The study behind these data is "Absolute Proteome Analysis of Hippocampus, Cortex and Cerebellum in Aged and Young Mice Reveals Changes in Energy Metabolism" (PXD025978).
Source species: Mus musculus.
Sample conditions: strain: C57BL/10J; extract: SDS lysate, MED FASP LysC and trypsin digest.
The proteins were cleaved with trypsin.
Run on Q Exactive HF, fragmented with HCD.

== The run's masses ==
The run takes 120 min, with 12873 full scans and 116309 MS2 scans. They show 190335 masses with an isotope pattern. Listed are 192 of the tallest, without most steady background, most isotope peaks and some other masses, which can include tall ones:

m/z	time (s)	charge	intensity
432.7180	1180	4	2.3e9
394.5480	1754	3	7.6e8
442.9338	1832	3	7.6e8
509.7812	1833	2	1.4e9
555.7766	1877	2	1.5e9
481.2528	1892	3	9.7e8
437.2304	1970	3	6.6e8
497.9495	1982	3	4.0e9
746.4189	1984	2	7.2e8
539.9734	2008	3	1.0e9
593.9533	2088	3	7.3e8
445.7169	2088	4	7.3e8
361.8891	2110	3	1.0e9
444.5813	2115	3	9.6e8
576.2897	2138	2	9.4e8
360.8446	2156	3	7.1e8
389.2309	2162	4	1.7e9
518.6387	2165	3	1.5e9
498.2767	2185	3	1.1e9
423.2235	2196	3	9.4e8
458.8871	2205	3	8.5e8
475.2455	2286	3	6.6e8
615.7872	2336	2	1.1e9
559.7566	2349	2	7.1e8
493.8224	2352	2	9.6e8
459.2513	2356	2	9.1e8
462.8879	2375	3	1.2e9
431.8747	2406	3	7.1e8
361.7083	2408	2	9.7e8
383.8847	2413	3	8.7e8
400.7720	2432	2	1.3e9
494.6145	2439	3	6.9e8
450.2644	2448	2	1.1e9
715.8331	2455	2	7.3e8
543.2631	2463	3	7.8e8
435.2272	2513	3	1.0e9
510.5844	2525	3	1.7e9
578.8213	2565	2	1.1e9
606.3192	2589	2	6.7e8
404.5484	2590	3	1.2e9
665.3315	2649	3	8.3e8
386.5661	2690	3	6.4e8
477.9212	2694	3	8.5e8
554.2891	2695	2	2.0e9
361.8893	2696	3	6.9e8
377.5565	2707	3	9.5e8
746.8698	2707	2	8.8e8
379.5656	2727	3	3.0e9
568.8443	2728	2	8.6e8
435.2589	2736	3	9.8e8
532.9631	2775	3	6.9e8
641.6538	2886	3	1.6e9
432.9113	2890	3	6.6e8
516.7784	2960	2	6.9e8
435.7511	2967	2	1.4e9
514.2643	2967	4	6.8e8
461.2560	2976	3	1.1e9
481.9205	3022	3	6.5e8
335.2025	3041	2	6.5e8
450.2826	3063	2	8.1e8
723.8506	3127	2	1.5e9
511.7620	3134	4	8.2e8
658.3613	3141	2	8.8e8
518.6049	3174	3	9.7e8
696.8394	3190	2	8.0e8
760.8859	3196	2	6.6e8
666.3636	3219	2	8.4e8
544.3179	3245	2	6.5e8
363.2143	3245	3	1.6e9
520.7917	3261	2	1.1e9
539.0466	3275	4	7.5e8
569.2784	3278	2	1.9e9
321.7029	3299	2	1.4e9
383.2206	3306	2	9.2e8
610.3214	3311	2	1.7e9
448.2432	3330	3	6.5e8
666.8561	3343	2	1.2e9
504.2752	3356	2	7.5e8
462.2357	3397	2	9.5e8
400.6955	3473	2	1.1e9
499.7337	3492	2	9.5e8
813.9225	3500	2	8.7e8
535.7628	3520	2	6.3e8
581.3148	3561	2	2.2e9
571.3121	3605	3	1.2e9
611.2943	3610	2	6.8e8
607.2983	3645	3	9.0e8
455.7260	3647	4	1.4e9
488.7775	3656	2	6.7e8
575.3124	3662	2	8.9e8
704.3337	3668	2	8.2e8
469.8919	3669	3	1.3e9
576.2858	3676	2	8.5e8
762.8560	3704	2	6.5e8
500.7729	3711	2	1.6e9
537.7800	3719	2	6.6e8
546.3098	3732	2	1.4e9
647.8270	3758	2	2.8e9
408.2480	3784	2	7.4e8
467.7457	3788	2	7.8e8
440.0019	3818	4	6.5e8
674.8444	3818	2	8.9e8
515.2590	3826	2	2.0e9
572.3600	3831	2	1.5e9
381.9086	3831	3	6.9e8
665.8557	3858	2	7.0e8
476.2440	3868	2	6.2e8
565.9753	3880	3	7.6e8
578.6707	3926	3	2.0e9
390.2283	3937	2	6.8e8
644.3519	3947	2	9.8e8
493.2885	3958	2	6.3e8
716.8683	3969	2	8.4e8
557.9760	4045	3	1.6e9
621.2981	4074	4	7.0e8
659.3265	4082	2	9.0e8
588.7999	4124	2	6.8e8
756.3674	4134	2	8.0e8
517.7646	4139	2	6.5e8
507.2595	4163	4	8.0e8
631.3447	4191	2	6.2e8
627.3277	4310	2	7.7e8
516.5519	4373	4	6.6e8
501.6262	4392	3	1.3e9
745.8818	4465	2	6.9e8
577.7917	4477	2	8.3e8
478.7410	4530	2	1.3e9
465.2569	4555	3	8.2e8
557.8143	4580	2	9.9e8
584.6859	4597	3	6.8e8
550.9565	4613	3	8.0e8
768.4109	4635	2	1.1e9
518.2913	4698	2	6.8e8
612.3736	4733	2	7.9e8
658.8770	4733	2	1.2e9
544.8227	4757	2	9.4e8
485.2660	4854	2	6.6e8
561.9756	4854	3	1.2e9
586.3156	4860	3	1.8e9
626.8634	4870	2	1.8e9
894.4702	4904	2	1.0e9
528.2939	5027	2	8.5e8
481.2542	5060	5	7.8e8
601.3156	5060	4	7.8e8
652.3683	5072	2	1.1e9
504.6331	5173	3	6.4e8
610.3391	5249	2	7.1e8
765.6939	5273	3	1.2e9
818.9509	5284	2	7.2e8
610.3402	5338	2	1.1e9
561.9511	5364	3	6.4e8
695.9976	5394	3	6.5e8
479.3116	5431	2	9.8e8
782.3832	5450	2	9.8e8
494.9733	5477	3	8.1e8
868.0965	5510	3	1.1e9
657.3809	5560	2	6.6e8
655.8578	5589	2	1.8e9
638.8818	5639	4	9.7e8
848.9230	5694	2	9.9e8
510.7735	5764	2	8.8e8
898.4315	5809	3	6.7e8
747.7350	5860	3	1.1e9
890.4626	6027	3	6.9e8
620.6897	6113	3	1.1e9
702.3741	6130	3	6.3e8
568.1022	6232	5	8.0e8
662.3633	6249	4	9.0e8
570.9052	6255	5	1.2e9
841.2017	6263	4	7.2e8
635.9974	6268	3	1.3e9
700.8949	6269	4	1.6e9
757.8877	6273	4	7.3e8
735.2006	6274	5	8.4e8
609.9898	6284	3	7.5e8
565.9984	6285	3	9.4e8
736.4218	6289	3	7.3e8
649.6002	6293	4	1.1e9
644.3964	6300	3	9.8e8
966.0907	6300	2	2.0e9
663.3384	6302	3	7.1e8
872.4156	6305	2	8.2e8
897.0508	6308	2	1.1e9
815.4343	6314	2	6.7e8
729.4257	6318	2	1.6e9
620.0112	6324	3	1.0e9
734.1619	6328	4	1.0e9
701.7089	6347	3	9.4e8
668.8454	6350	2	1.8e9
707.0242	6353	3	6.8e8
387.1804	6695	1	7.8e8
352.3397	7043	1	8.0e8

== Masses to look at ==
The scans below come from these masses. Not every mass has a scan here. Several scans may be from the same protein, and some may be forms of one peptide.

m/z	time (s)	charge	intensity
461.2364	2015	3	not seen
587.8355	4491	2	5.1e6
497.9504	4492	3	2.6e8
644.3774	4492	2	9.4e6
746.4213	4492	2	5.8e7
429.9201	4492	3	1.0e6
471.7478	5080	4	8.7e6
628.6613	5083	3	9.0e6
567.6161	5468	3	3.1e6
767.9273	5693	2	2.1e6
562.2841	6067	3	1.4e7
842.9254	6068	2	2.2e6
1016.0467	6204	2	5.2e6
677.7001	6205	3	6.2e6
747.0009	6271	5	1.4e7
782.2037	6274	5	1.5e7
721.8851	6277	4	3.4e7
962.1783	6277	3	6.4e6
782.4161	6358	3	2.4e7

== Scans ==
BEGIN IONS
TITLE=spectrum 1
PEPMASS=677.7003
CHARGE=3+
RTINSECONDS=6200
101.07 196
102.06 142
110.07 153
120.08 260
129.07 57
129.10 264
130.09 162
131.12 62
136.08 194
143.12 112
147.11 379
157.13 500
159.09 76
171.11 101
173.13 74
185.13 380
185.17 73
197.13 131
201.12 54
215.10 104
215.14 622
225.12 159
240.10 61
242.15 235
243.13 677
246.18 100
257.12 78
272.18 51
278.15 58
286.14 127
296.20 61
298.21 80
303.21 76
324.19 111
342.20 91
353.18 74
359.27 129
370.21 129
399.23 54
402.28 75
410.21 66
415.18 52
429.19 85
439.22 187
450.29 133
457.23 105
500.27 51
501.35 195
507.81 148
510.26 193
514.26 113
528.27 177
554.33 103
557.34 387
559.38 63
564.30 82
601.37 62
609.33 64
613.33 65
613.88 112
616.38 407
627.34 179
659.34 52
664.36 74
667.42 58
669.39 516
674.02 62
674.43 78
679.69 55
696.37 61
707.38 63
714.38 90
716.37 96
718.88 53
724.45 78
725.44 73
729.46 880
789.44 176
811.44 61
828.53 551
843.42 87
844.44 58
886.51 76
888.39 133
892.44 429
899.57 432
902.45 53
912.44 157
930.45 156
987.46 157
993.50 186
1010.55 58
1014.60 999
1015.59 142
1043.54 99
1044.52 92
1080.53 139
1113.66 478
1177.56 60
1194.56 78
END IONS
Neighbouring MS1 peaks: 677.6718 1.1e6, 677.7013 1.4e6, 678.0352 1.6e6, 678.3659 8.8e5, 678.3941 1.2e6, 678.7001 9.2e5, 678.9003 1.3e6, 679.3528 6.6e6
Peak labels: 157.13 = a2; 892.44 = y8; 185.13 = b2; 147.11 = y1; 129.10 = y1-18; 101.07 = imm(Q); 993.50 = y9; 789.44 = y7; 130.09 = y1-17; 1080.53 = y10; 359.27 = y3; 554.33 = b5; 246.18 = y2; 298.21 = b3; 1194.56 = y11; 559.38 = y5; 667.42 = b6
Candidates, best first:
1. AILQQLGLNSTCDDSILVK, probability 0.99

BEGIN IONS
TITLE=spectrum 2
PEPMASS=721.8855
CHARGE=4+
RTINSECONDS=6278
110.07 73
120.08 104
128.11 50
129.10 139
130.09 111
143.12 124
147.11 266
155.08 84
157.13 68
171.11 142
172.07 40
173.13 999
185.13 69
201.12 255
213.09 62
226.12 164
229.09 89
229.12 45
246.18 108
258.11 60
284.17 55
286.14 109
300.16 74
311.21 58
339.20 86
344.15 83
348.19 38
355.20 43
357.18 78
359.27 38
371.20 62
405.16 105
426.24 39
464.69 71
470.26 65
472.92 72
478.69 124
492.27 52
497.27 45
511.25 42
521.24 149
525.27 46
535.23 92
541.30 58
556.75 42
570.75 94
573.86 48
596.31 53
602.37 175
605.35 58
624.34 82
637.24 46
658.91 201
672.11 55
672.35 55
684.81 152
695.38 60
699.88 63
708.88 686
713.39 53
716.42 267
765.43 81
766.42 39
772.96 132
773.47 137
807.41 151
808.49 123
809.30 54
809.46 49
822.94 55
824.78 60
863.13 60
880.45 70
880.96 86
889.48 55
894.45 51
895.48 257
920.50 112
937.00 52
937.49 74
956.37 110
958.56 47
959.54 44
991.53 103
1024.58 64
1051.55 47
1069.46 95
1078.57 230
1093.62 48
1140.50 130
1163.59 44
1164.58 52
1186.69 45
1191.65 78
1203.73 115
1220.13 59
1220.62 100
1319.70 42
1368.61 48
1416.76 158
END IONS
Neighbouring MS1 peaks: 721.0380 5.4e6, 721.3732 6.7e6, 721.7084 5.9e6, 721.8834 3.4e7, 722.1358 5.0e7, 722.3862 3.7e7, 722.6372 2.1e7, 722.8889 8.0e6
Peak labels: 173.13 = a2; 716.42 = y13^2+; 147.11 = y1; 895.48 = y25^3+; 201.12 = b2; 658.91 = y12^2+; 602.37 = y11^2+; 129.10 = y1-18; 773.47 = y14^2+ 13C; 772.96 = y14^2+; 808.49 = y15^2+; 1203.73 = y11; 130.09 = y1-17; 286.14 = internal DLG; 246.18 = y2; 120.08 = imm(F); 110.07 = imm(H); 880.45 = b25^3+; 1024.58 = y19^2+; 824.78 = y23^3+; 863.13 = y24^3+; 573.86 = y10^2+; 1186.69 = y11-17; 359.27 = y3
Candidates, best first:
1. SIPDGTEHGDFLALDLGGTNFRVLLVK, probability 0.99

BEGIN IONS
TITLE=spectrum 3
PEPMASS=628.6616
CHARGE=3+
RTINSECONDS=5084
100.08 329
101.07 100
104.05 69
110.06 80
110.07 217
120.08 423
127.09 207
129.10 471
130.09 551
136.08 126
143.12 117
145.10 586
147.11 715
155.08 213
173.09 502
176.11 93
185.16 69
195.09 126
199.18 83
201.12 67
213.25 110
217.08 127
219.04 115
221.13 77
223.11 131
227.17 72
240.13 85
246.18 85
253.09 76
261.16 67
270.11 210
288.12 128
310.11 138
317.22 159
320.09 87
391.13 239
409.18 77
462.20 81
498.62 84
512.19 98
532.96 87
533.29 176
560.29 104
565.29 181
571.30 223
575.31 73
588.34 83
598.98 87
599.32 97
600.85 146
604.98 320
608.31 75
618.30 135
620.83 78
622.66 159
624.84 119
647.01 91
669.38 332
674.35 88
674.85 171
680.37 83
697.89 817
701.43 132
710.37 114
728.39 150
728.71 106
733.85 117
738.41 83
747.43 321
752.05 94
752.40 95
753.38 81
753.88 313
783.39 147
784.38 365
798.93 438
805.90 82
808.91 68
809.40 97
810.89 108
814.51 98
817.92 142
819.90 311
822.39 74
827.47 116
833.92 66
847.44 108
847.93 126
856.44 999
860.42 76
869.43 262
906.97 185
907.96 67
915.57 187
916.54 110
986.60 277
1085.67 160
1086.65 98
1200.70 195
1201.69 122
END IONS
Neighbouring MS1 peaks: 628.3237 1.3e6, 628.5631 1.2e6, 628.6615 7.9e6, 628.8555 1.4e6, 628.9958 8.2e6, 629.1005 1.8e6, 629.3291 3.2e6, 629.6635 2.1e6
Peak labels: 856.44 = y16^2+; 697.89 = y13^2+; 147.11 = y1; 145.10 = a2; 130.09 = y1-17; 173.09 = b2; 129.10 = y1-18; 798.93 = y15^2+; 784.38 = b15^2+; 669.38 = y12^2+; 747.43 = y14^2+; 604.98 = y17^3+; 819.90 = b16^2+; 986.60 = y9; 869.43 = b17^2+; 391.13 = b4; 571.30 = y16^3+; 110.07 = imm(H); 155.08 = b2-18; 270.11 = b3-18; 1200.70 = y11; 915.57 = y8; 906.97 = y17^2+; 1085.67 = y10; 317.22 = y3; 622.66 = prec-18^3+; 600.85 = y11^2+; 310.11 = internal GHD; 701.43 = y6; 288.12 = b3; 217.08 = internal TD; 195.09 = internal GH; 847.93 = y16-17^2+; 219.04 = internal DC; 810.89 = b16-18^2+; 847.44 = y16-18^2+; 814.51 = y7; 320.09 = internal TDC; 532.96 = y15^3+; 246.18 = y2; 199.18 = internal LL-28; 588.34 = y5; 409.18 = internal VGHD; 253.09 = internal HD; 860.42 = b17-18^2+; 227.17 = internal LL
Candidates, best first:
1. ATDCVGHDVATLLRDAVK, probability 0.99

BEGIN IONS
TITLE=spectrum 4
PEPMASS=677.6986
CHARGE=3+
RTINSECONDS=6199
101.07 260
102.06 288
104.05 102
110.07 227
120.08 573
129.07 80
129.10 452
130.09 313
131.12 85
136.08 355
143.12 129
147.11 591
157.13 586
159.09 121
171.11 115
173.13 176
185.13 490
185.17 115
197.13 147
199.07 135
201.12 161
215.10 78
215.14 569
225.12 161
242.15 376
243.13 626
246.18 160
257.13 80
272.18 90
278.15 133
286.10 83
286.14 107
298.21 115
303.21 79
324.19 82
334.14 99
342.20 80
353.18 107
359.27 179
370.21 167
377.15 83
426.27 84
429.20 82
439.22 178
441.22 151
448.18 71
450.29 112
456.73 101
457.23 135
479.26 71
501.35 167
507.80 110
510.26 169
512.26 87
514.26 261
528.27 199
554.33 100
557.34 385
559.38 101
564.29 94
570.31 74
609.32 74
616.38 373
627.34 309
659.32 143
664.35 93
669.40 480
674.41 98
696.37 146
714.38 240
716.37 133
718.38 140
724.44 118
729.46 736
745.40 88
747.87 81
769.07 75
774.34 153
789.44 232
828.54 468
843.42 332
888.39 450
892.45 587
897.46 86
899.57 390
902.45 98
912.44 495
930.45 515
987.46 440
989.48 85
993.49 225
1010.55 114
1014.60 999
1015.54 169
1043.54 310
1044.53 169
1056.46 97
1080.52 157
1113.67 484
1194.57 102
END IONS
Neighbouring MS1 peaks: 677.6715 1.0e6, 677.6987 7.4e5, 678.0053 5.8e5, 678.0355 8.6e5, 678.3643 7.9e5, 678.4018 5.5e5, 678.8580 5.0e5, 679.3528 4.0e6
The same precursor as scan 1 and at about the same time. The peaks in common include that scan's y2, y3, y5, y7, y8, y9, y10 and y11.
Peak labels: 147.11 = y1; 892.45 = y8; 157.13 = a2; 185.13 = b2; 129.10 = y1-18; 130.09 = y1-17; 101.07 = imm(Q); 789.44 = y7; 993.49 = y9; 359.27 = y3; 246.18 = y2; 1080.52 = y10; 724.44 = b7; 298.21 = b3; 1194.57 = y11; 559.38 = y5; 554.33 = b5; 674.41 = y6; 426.27 = b4
Candidates, best first:
1. AILQQLGLNSTCDDSILVK, probability 0.99

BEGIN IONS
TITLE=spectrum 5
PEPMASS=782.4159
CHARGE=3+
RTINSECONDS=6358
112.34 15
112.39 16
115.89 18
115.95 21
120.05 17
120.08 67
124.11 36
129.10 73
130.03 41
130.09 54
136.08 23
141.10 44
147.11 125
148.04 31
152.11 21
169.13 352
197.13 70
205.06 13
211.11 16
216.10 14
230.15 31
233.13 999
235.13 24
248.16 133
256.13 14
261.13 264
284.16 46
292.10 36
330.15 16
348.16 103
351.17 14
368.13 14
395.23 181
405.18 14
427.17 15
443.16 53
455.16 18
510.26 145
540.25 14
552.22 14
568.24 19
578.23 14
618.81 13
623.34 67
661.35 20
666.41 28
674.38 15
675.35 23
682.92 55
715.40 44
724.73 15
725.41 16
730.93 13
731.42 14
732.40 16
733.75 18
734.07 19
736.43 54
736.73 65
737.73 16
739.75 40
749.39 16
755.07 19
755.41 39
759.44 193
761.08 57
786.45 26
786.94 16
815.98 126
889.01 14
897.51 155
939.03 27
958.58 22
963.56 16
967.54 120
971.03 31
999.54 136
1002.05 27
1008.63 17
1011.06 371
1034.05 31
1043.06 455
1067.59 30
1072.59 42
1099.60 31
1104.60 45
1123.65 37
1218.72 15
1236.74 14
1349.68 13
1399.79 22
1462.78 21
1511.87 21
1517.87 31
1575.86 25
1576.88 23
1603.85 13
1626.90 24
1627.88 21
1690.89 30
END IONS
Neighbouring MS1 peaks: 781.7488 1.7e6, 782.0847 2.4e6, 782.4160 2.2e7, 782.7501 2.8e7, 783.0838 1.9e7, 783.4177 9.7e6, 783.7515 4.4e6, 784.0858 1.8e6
Peak labels: 233.13 = a2; 1043.06 = y18^2+; 1011.06 = y18-64^2+; 261.13 = b2; 759.44 = y13^2+; 395.23 = y3; 897.51 = y15^2+; 510.26 = y4; 999.54 = y17^2+; 248.16 = y2; 815.98 = y14^2+; 147.11 = y1; 967.54 = y17-64^2+; 348.16 = b3; 129.10 = y1-18; 197.13 = b2-64; 623.34 = y5; 120.08 = imm(F); 761.08 = prec-64^3+; 736.43 = y6; 130.09 = y1-17; 284.16 = b3-64; 292.10 = internal SGM[Oxidation]; 971.03 = y16^2+; 1099.60 = y19^2+; 1517.87 = y13; 230.15 = y2-18; 1034.05 = y18-18^2+; 1067.59 = y19-64^2+; 666.41 = y11^2+; 939.03 = y16-64^2+; 136.08 = imm(Y); 455.16 = internal SGM[Oxidation]Y; 120.05 = a1; 963.56 = y8; 330.15 = b3-18; 1218.72 = y10; 731.42 = y12^2+ 13C; 552.22 = b5; 368.13 = internal GM[Oxidation]Y; 889.01 = y15-17^2+; 405.18 = b4; 730.93 = y12^2+; 205.06 = internal GM[Oxidation]
Candidates, best first:
1. M[Oxidation]ISGM[Oxidation]YLGEIVRNILIDFTK, probability 0.99

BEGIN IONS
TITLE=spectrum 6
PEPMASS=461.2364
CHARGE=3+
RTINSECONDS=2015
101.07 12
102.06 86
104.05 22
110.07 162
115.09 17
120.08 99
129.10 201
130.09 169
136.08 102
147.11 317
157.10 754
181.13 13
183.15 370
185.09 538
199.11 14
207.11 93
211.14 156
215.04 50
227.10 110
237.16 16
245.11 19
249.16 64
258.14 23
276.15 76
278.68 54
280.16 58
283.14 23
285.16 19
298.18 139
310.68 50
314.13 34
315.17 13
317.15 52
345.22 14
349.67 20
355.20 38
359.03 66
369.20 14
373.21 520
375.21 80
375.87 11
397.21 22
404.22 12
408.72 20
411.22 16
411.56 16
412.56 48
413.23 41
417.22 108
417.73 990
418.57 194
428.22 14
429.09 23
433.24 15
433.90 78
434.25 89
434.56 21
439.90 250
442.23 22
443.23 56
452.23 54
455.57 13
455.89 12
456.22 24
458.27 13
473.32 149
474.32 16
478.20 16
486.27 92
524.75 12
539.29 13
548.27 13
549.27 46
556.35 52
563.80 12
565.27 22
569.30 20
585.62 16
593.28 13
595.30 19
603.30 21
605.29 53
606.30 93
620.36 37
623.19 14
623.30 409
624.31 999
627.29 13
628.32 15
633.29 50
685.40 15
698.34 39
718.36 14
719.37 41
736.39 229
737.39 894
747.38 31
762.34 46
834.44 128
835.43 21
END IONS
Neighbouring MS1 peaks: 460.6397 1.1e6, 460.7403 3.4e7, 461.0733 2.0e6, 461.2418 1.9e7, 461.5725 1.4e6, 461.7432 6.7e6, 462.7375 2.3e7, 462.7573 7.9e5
Peak labels: 147.11 = y1; 439.90 = prec-64^3+; 129.10 = y1-18; 130.09 = y1-17; 473.32 = y4; 486.27 = b4; 102.06 = imm(E); 375.21 = y6^2+; 278.68 = y5-64^2+; 317.15 = b5^2+; 633.29 = b5; 310.68 = y5^2+; 762.34 = b6; 620.36 = y5; 104.05 = imm(M); 237.16 = y4^2+; 685.40 = y6-64; 455.57 = prec-17^3+
Candidates, best first:
1. LRSEM[Oxidation]EM[Oxidation]GLRK, probability 0.90

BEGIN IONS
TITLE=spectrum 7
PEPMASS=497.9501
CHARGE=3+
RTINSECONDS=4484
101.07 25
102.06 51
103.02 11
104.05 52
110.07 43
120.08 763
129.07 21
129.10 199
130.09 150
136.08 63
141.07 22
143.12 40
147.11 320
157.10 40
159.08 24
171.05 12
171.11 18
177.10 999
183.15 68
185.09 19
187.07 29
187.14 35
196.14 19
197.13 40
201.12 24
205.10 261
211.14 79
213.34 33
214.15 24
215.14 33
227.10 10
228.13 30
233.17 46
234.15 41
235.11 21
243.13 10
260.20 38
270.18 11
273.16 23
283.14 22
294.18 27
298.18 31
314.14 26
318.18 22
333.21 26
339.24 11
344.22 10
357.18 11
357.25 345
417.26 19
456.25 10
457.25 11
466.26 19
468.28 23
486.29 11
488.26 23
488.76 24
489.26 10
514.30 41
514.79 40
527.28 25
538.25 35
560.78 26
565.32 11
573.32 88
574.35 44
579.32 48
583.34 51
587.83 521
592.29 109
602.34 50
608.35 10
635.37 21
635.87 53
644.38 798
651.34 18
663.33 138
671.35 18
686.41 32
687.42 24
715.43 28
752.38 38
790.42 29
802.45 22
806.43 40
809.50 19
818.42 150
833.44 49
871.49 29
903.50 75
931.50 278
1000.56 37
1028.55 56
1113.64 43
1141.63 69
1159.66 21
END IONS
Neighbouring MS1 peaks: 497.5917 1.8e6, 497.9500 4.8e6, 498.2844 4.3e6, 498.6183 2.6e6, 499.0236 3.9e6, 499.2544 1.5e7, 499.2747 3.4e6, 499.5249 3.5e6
Peak labels: 177.10 = a2; 644.38 = y11^2+; 120.08 = imm(F); 587.83 = y10^2+; 357.25 = y3; 147.11 = y1; 205.10 = b2; 129.10 = y1-18; 130.09 = y1-17; 573.32 = y5; 211.14 = internal PL; 183.15 = internal PL-28; 635.87 = y11-17^2+; 102.06 = imm(E); 579.32 = y10-17^2+; 514.30 = y9^2+; 806.43 = b7; 260.20 = y2; 686.41 = y6; 871.49 = y8; 314.14 = internal SEP; 101.07 = imm(Q); 201.12 = internal IS; 468.28 = y4-18; 318.18 = b3; 635.37 = y11-18^2+; 417.26 = internal LFR; 486.29 = y4; 339.24 = y3-18; 227.10 = internal EP; 489.26 = internal FRGQ
Candidates, best first:
1. GFLFRGQISEPLK, probability 0.99
Further peaks fit a co-eluting peptide: ADIGVAMGIAGSDVSK/3 at m/z 497.59, with 187.07 = b2; 234.15 = y2; 333.21 = y3; 357.18 = b4; 456.25 = b5; 527.28 = b6; 592.29 = y6; 663.33 = y7; 833.44 = y9

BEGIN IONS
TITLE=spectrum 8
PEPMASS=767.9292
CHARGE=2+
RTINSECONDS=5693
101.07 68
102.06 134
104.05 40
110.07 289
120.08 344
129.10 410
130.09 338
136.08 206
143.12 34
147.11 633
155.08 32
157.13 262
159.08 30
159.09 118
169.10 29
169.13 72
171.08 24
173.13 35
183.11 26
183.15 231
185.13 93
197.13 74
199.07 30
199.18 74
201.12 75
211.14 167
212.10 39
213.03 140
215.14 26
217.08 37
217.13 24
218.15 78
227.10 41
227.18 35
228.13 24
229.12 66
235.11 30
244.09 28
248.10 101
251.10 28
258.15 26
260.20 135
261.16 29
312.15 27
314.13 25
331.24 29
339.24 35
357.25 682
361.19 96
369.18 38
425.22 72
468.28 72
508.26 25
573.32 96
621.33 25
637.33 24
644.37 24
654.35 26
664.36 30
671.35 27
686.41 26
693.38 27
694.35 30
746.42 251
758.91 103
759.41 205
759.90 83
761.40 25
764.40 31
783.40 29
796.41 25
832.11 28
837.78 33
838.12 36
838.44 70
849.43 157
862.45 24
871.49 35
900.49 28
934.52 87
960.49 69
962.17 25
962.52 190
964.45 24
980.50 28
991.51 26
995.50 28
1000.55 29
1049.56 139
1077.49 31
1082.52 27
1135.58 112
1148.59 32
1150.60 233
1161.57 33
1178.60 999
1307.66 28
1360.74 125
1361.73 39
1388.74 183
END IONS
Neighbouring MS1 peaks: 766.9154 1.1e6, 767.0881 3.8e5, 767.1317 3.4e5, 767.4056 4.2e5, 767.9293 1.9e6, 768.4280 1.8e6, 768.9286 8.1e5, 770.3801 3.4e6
Against scan 7, this peptide measures about 43.02 Da heavier. Recurring here: that scan's y1, y2, y3, y5, y6, y8 and y11^2+. Moved by the same mass: scan 7's b7 to 849.43.
Peak labels: 1178.60 = b10; 357.25 = y3; 147.11 = y1; 129.10 = y1-18; 120.08 = imm(F); 130.09 = y1-17; 1150.60 = a10; 183.15 = internal PL-28; 759.41 = prec-17^2+; 962.52 = b8; 1388.74 = b12; 211.14 = internal PL; 849.43 = b7; 1049.56 = b9; 260.20 = y2; 102.06 = imm(E); 1360.74 = a12; 758.91 = prec-18^2+; 248.10 = b2; 573.32 = y5; 361.19 = b3; 934.52 = a8; 201.12 = internal IS; 468.28 = y4-18; 425.22 = b7^2+; 101.07 = imm(Q); 227.10 = internal EP; 217.08 = internal SE; 339.24 = y3-18; 173.13 = internal IS-28; 871.49 = y8; 1161.57 = b10-17; 199.07 = internal SE-18; 664.36 = b5; 261.16 = internal FL; 686.41 = y6; 183.11 = internal IS-18; 314.13 = internal SEP; 644.37 = y11^2+
Candidates, best first:
1. [Carbamyl]-GFLFRGQISEPLK, probability 0.85

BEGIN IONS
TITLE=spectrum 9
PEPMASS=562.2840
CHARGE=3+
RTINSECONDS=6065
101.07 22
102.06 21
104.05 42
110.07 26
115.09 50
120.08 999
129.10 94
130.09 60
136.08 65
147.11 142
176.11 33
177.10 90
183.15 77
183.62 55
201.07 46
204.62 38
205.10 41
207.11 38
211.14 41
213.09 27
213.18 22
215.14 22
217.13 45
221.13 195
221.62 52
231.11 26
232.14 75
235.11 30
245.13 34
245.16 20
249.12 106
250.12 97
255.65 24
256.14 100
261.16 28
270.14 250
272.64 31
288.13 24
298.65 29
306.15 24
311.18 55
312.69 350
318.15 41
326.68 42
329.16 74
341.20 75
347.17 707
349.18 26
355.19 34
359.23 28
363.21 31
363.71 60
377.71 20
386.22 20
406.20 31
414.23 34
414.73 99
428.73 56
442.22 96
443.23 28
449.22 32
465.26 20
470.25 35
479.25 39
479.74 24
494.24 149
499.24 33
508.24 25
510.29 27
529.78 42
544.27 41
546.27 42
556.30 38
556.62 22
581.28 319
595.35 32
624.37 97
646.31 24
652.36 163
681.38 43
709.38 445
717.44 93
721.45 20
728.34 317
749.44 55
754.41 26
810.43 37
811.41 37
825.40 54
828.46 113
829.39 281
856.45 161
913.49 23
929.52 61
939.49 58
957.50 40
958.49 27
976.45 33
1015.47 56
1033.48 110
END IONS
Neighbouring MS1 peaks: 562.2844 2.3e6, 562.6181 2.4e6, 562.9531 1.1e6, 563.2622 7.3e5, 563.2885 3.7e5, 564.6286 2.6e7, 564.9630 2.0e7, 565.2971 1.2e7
Peak labels: 120.08 = imm(F); 347.17 = y3; 709.38 = b7; 581.28 = y5; 728.34 = y6; 829.39 = y7; 270.14 = b5^2+; 221.13 = internal FT-28; 652.36 = b6; 856.45 = b8; 494.24 = y4; 147.11 = y1; 828.46 = a8; 1033.48 = y9; 249.12 = internal FT; 624.37 = a6; 250.12 = y2; 442.22 = b4; 129.10 = y1-18; 177.10 = internal GF-28; 183.15 = internal PL-28; 329.16 = y3-18; 130.09 = y1-17; 939.49 = b9-18; 1015.47 = y9-18; 428.73 = b8^2+; 311.18 = b3; 221.62 = b4^2+; 201.07 = internal PC; 217.13 = internal FP-28; 681.38 = a7; 326.68 = b6^2+; 104.05 = imm(M); 211.14 = internal PL; 205.10 = internal GF; 544.27 = b10-17^2+; 957.50 = b9; 479.25 = b9^2+; 207.11 = internal FS-28; 470.25 = b9-18^2+; 245.13 = internal FP; 355.19 = b7^2+; 414.23 = a4; 976.45 = y8; 406.20 = y7-18^2+; 235.11 = internal FS; 231.11 = internal FT-18; 508.24 = y9-18^2+; 288.13 = internal GFT-18; 306.15 = internal GFT
Candidates, best first:
1. GPRMPLGFTFSFPCK, probability 0.99

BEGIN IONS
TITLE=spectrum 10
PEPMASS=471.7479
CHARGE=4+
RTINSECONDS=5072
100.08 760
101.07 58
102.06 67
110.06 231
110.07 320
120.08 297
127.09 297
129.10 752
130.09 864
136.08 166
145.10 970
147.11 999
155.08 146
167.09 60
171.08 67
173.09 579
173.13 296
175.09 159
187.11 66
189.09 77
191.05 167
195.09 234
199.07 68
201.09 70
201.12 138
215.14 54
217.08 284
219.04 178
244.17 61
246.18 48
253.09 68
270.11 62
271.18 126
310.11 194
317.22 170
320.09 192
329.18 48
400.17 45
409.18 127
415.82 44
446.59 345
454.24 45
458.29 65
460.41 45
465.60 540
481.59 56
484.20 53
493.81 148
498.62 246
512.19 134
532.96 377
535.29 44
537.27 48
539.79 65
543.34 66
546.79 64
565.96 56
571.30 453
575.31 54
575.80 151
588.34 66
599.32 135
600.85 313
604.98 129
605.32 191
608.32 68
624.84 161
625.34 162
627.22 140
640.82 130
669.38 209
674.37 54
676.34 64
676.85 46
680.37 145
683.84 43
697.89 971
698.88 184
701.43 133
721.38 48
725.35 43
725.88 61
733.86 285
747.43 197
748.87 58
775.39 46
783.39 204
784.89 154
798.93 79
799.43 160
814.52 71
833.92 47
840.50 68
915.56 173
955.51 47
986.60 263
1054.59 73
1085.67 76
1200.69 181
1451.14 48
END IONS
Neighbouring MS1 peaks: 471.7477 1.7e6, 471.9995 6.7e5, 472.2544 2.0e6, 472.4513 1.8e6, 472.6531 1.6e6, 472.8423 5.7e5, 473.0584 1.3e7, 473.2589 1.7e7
Same neutral mass as scan 3, in a different charge state and at about the same time. Shared peaks include that scan's y11^2+, y12^2+, y13^2+, y14^2+, y15^2+, y15^3+, y16^3+ and y17^3+.
Peak labels: 147.11 = y1; 697.89 = y13^2+; 145.10 = a2; 130.09 = y1-17; 129.10 = y1-18; 173.09 = b2; 465.60 = y13^3+; 571.30 = y16^3+; 532.96 = y15^3+; 446.59 = y12^3+; 110.07 = imm(H); 600.85 = y11^2+; 217.08 = internal TD; 986.60 = y9; 498.62 = y14^3+; 195.09 = internal GH; 669.38 = y12^2+; 747.43 = y14^2+; 310.11 = internal GHD; 320.09 = internal TDC; 605.32 = y17^3+ 13C; 1200.69 = y11; 219.04 = internal DC; 915.56 = y8; 317.22 = y3; 191.05 = internal DC-28; 493.81 = y9^2+; 155.08 = b2-18; 701.43 = y6; 604.98 = y17^3+; 409.18 = internal VGHD; 798.93 = y15^2+; 189.09 = internal TD-28; 1085.67 = y10; 814.52 = y7; 199.07 = internal TD-18; 253.09 = internal HD; 543.34 = y10^2+; 588.34 = y5; 458.29 = y8^2+; 270.11 = b3-18; 167.09 = internal GH-28; 215.14 = internal TL; 246.18 = y2
Candidates, best first:
1. ATDCVGHDVATLLRDAVK, probability 0.99

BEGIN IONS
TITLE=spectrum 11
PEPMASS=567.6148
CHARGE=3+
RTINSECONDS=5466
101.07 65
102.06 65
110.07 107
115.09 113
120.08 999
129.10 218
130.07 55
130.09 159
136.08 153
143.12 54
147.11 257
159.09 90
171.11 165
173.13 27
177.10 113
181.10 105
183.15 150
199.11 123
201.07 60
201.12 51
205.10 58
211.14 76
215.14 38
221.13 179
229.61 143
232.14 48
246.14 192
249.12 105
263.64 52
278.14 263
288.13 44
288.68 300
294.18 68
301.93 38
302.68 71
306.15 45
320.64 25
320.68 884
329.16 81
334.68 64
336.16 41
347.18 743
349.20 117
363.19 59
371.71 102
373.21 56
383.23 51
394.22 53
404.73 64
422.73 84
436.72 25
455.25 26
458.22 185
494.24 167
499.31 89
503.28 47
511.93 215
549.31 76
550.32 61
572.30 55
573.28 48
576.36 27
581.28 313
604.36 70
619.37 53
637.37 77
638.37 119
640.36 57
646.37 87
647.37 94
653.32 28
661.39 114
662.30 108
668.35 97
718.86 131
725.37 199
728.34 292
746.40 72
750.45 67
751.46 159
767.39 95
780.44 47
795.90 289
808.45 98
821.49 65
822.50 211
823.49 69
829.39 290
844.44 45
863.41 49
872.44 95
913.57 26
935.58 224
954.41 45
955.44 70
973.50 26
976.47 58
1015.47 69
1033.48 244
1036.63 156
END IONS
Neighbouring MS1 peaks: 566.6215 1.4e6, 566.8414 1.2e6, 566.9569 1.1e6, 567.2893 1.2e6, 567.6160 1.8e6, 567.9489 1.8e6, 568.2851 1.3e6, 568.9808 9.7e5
Compared with scan 9, the neutral mass is about 15.99 Da heavier. Recurring here: scan 9's y1, y3, y4, y5, y6, y7, y8 and y9. Shifted by that mass, divided by the ion's charge: scan 9's b4 to 458.22, b4^2+ to 229.61, b5^2+ to 278.14, b6 to 668.35, b6^2+ to 334.68.
Peak labels: 120.08 = imm(F); 347.18 = y3; 581.28 = y5; 728.34 = y6; 829.39 = y7; 278.14 = b5^2+; 147.11 = y1; 1033.48 = y9; 129.10 = y1-18; 725.37 = b7; 458.22 = b4; 494.24 = y4; 130.09 = y1-17; 229.61 = b4^2+; 808.45 = b8-64; 668.35 = b6; 872.44 = b8; 329.16 = y3-18; 604.36 = b6-64; 1015.47 = y9-18; 334.68 = b6^2+; 363.19 = b7^2+; 976.47 = y8; 640.36 = a6; 394.22 = b4-64; 306.15 = internal GFT; 288.13 = internal GFT-18; 336.16 = internal TFS; 973.50 = b9; 436.72 = b8^2+
Candidates, best first:
1. GPRM[Oxidation]PLGFTFSFPCK, probability 0.99

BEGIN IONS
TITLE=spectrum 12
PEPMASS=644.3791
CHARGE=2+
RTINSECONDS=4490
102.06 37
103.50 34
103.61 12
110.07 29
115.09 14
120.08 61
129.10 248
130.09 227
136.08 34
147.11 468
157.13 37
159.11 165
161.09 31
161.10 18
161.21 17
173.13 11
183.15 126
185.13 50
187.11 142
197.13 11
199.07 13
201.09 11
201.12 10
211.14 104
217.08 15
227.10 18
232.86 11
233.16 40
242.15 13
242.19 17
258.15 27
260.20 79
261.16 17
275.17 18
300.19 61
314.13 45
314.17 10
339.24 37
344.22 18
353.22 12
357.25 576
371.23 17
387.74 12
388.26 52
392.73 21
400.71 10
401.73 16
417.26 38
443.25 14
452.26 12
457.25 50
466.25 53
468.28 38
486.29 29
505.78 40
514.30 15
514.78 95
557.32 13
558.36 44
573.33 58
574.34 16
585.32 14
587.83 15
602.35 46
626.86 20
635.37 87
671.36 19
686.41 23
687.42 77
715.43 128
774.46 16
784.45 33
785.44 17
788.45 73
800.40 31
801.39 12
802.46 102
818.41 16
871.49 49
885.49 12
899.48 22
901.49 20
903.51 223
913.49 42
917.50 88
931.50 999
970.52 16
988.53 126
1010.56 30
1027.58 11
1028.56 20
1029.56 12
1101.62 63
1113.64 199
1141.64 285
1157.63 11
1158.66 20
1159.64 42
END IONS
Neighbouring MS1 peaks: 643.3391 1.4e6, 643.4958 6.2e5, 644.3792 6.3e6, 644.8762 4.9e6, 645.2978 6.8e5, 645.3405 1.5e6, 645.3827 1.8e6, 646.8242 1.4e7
Against scan 7, the neutral mass is about 204.08 Da lighter. The two peak together, so the shorter may have broken off the longer in the ion source. The peaks in common include that scan's y2, y3, y4, y5, y6, y8, y9^2+ and y10^2+. Moved by the same mass: that scan's b7 to 602.35 (b5 here).
Peak labels: 931.50 = b8; 357.25 = y3; 147.11 = y1; 1141.64 = b10; 129.10 = y1-18; 130.09 = y1-17; 903.51 = a8; 1113.64 = a10; 715.43 = b6; 183.15 = internal PL-28; 211.14 = internal PL; 802.46 = b7; 514.78 = b9^2+; 635.37 = prec-18^2+; 260.20 = y2; 120.08 = imm(F); 573.33 = y5; 466.25 = b8^2+; 871.49 = y8; 602.35 = b5; 314.13 = internal SEP; 913.49 = b8-18; 233.16 = a2; 505.78 = b9-18^2+; 468.28 = y4-18; 417.26 = b3; 339.24 = y3-18; 102.06 = imm(E); 784.45 = b7-18; 486.29 = y4; 686.41 = y6; 392.73 = b7-18^2+; 1028.56 = b9; 227.10 = internal EP; 242.19 = y2-18; 261.16 = b2; 785.44 = b7-17; 401.73 = b7^2+; 774.46 = a7; 587.83 = y10^2+; 217.08 = internal SE; 514.30 = y9^2+; 585.32 = b5-17; 199.07 = internal SE-18; 242.15 = internal QI; 1027.58 = y9; 1157.63 = y10-17; 173.13 = internal IS-28; 201.12 = internal IS
Candidates, best first:
1. LFRGQISEPLK, probability 0.99

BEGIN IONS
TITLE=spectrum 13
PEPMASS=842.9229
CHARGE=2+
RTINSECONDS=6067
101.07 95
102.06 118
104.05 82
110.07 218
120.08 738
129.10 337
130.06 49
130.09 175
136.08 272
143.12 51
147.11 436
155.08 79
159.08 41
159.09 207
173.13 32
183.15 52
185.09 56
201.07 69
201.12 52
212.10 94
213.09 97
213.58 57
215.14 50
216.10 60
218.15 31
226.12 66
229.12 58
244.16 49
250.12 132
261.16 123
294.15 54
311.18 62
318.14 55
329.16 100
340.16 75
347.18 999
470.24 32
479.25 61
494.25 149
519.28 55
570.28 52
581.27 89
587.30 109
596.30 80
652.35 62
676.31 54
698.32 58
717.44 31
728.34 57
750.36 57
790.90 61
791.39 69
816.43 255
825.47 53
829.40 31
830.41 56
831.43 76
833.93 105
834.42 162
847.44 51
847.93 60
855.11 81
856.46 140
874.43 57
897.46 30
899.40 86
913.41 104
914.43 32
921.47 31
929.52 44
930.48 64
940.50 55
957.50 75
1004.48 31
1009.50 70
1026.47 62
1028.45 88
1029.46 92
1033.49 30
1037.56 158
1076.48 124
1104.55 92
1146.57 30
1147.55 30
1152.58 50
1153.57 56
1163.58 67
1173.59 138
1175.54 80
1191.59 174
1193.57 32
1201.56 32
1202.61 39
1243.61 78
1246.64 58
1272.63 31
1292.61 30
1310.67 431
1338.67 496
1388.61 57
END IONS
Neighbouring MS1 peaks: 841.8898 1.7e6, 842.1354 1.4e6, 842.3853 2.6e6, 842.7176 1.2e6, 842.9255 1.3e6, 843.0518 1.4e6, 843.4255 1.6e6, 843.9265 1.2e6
Same neutral mass as scan 9, in a different charge state and at about the same time. The peaks in common include that scan's y1, y2, y3, y4, y5, y6, y7 and y9.
Peak labels: 347.18 = y3; 120.08 = imm(F); 1338.67 = b12; 147.11 = y1; 1310.67 = a12; 129.10 = y1-18; 130.09 = y1-17; 1191.59 = b11; 834.42 = prec-17^2+; 494.25 = y4; 856.46 = b8; 1173.59 = b11-18; 250.12 = y2; 587.30 = b11-18^2+; 833.93 = prec-18^2+; 329.16 = y3-18; 1104.55 = b10; 581.27 = y5; 104.05 = imm(M); 596.30 = b11^2+; 155.08 = b2; 1243.61 = y11; 957.50 = b9; 201.07 = internal PC; 652.35 = b6; 311.18 = b3; 479.25 = b9^2+; 728.34 = y6; 294.15 = b3-17; 470.24 = b9-18^2+; 829.40 = y7; 1033.49 = y9; 1146.57 = y10
Candidates, best first:
1. GPRMPLGFTFSFPCK, probability 0.99

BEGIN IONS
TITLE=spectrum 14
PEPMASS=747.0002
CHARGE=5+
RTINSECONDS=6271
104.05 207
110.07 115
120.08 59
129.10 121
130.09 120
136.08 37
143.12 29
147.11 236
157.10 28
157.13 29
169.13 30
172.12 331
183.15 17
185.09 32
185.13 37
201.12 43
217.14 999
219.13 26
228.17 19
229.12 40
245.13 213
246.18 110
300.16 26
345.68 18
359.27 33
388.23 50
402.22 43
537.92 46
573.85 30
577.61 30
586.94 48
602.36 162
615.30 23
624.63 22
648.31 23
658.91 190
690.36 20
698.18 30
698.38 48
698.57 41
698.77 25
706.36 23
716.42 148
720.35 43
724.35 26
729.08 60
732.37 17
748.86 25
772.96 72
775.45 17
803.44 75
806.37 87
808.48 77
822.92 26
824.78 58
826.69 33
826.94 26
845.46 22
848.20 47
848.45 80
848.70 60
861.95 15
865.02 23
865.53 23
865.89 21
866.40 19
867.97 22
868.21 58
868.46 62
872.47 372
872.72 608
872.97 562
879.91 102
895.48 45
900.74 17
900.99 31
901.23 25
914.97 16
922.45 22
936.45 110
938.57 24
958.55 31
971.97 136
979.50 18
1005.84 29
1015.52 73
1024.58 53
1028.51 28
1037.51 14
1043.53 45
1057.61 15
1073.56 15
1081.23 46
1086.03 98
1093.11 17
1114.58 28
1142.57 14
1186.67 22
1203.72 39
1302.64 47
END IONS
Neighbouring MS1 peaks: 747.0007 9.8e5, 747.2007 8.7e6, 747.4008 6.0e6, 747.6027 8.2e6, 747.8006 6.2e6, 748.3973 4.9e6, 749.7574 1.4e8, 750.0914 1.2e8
Against scan 2, the neutral mass is about 846.45 Da heavier. Recurring here: that scan's y11^2+, y12^2+, y13^2+, y14^2+, y15^2+, y19^2+, y23^3+ and y25^3+.
Peak labels: 217.14 = a2; 147.11 = y1; 245.13 = b2; 104.05 = imm(M); 658.91 = y12^2+; 602.36 = y11^2+; 716.42 = y13^2+; 129.10 = y1-18; 130.09 = y1-17; 110.07 = imm(H); 246.18 = y2; 808.48 = y15^2+; 772.96 = y14^2+; 729.08 = y20^3+; 120.08 = imm(F); 824.78 = y23^3+; 1024.58 = y19^2+; 698.38 = y32^5+ 13C; 895.48 = y25^3+; 201.12 = internal SI; 698.57 = y32^5+ 13C2; 229.12 = internal LD; 1203.72 = y11; 136.08 = imm(Y); 185.13 = internal LA; 359.27 = y3; 185.09 = internal PS; 698.18 = y32^5+; 573.85 = y10^2+; 157.13 = internal LA-28; 157.10 = internal PS-28; 300.16 = internal ALD; 698.77 = y32^5+ 13C3; 865.02 = y16^2+; 690.36 = internal PSYVRS; 228.17 = y2-18; 1093.11 = y20^2+
Candidates, best first:
1. MLPSYVRSIPDGTEHGDFLALDLGGTNFRVLLVK, probability 0.90

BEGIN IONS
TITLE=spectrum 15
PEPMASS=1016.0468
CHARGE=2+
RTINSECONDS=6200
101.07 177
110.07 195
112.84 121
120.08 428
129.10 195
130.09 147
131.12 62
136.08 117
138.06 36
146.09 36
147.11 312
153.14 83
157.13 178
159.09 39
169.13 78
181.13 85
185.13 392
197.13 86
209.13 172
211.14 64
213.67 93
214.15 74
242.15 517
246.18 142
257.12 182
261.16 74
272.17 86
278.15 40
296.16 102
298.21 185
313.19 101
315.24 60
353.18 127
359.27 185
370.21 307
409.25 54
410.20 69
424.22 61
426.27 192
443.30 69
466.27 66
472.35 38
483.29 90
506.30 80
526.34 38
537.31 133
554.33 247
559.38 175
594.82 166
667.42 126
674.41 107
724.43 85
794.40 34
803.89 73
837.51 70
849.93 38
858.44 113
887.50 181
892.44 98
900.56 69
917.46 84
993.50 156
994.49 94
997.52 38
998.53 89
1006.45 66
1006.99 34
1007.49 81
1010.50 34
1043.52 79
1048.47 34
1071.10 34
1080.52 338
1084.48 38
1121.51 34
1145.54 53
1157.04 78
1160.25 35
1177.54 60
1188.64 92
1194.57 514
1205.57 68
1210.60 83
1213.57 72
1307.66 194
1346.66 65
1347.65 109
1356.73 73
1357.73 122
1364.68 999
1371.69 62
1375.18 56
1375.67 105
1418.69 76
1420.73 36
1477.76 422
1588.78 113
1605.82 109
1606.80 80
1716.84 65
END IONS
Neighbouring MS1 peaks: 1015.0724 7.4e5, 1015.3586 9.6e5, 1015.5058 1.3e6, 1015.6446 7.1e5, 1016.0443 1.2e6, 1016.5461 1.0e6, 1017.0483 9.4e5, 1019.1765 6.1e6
Same neutral mass as scan 1, in a different charge state and at about the same time. The peaks in common include that scan's y1, y2, y3, y5, y8, y9, y10 and y11.
Peak labels: 1364.68 = y13; 242.15 = internal LQ; 1194.57 = y11; 1477.76 = y14; 185.13 = b2; 1080.52 = y10; 147.11 = y1; 370.21 = internal LQQ; 554.33 = b5; 129.10 = y1-18; 1307.66 = y12; 426.27 = b4; 359.27 = y3; 298.21 = b3; 257.12 = internal QQ; 157.13 = a2; 101.07 = imm(Q); 559.38 = y5; 993.50 = y9; 130.09 = y1-17; 246.18 = y2; 537.31 = b5-17; 667.42 = b6; 858.44 = y16-18^2+; 1588.78 = y15-17; 1347.65 = y13-17; 1605.82 = y15; 674.41 = y6; 892.44 = y8; 483.29 = internal ILQQ; 724.43 = b7; 214.15 = internal LQ-28; 837.51 = b8; 1346.66 = y13-18; 1716.84 = y16-17; 1177.54 = y11-17; 409.25 = b4-17; 526.34 = a5; 472.35 = y4; 794.40 = y15-18^2+
Candidates, best first:
1. AILQQLGLNSTCDDSILVK, probability 0.99

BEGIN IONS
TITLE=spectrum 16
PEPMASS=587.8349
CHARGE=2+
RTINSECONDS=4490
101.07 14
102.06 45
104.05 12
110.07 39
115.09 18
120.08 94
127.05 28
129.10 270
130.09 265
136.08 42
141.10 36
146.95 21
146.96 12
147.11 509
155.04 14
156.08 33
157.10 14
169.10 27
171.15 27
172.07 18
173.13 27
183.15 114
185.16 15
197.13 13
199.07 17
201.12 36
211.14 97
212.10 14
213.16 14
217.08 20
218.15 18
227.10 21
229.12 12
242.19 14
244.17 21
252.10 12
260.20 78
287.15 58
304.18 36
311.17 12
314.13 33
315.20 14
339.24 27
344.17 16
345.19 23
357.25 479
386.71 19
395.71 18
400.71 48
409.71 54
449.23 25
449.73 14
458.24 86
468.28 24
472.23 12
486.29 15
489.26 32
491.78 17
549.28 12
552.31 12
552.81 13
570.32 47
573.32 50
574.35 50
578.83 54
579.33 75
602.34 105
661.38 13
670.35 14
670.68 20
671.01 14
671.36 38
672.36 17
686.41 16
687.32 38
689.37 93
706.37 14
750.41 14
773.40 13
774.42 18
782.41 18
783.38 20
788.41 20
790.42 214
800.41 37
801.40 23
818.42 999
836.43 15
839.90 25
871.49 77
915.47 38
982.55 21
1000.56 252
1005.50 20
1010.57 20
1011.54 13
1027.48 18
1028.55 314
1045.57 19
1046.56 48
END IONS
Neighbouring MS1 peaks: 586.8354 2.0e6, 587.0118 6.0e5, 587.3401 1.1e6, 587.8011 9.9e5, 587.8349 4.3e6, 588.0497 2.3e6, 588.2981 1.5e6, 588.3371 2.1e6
Relative to scan 12, the neutral mass is about 113.09 Da lighter. The two peak together, so the shorter may have broken off the longer in the ion source. The peaks in common include that scan's y1, y2, y3, y4, y5, y6 and y8. Moved by the same mass, divided by the ion's charge: that scan's b3 to 304.18 (b2 here), b5 to 489.26 (b4 here), b6 to 602.34 (b5 here), b7 to 689.37 (b6 here), b7^2+ to 345.19 (b6^2+ here).
Peak labels: 818.42 = b7; 147.11 = y1; 357.25 = y3; 1028.55 = b9; 129.10 = y1-18; 130.09 = y1-17; 1000.56 = a9; 790.42 = a7; 183.15 = internal PL-28; 602.34 = b5; 211.14 = internal PL; 120.08 = imm(F); 689.37 = b6; 458.24 = b8^2+; 260.20 = y2; 871.49 = y8; 579.33 = prec-17^2+; 287.15 = b2-17; 578.83 = prec-18^2+; 409.71 = b7^2+; 573.32 = y5; 574.35 = a5; 400.71 = b7-18^2+; 102.06 = imm(E); 915.47 = b8; 671.36 = b6-18; 800.41 = b7-18; 201.12 = internal IS; 304.18 = b2; 314.13 = internal SEP; 489.26 = b4; 173.13 = internal IS-28; 339.24 = y3-18; 449.23 = b8-18^2+; 468.28 = y4-18; 345.19 = b6^2+; 227.10 = internal EP; 217.08 = internal SE; 1010.57 = y9-17; 199.07 = internal SE-18; 686.41 = y6; 486.29 = y4; 101.07 = imm(Q); 242.19 = y2-18; 661.38 = a6; 472.23 = b4-17
Candidates, best first:
1. FRGQISEPLK, probability 0.99

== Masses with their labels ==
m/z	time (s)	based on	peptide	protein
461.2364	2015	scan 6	LRSEM[Oxidation]EM[Oxidation]GLRK	Hk1
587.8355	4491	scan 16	FRGQISEPLK	Hk1
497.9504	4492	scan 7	GFLFRGQISEPLK	Hk1
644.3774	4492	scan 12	LFRGQISEPLK	Hk1
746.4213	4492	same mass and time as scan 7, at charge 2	GFLFRGQISEPLK	Hk1
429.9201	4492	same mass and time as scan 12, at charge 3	LFRGQISEPLK	Hk1
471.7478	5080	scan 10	ATDCVGHDVATLLRDAVK	Hk1
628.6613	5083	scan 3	ATDCVGHDVATLLRDAVK	Hk1
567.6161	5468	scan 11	GPRM[Oxidation]PLGFTFSFPCK	Hk1
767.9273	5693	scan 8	[Carbamyl]-GFLFRGQISEPLK	Hk1
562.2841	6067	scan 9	GPRMPLGFTFSFPCK	Hk1
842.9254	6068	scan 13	GPRMPLGFTFSFPCK	Hk1
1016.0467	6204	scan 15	AILQQLGLNSTCDDSILVK	Hk1
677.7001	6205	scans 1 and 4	AILQQLGLNSTCDDSILVK	Hk1
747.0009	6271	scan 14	MLPSYVRSIPDGTEHGDFLALDLGGTNFRVLLVK	Hk1
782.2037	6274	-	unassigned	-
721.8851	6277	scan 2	SIPDGTEHGDFLALDLGGTNFRVLLVK	Hk1
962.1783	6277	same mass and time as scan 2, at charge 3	SIPDGTEHGDFLALDLGGTNFRVLLVK	Hk1
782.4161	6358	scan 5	M[Oxidation]ISGM[Oxidation]YLGEIVRNILIDFTK	Hk1 (or a close relative)

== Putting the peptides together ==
- Scans 1, 2, 3, 4, 5, 6, 7, 8, 9, 10, 11, 12, 13, 14, 15 and 16: 10 peptides of Hexokinase-1 (Hk1, P17710). These scans cover residues 547-557, 567-600, 649-663, 681-698, 800-819, 821-833 and 858-876 of its 974 residues. 1 of the peptides could also come from a close relative.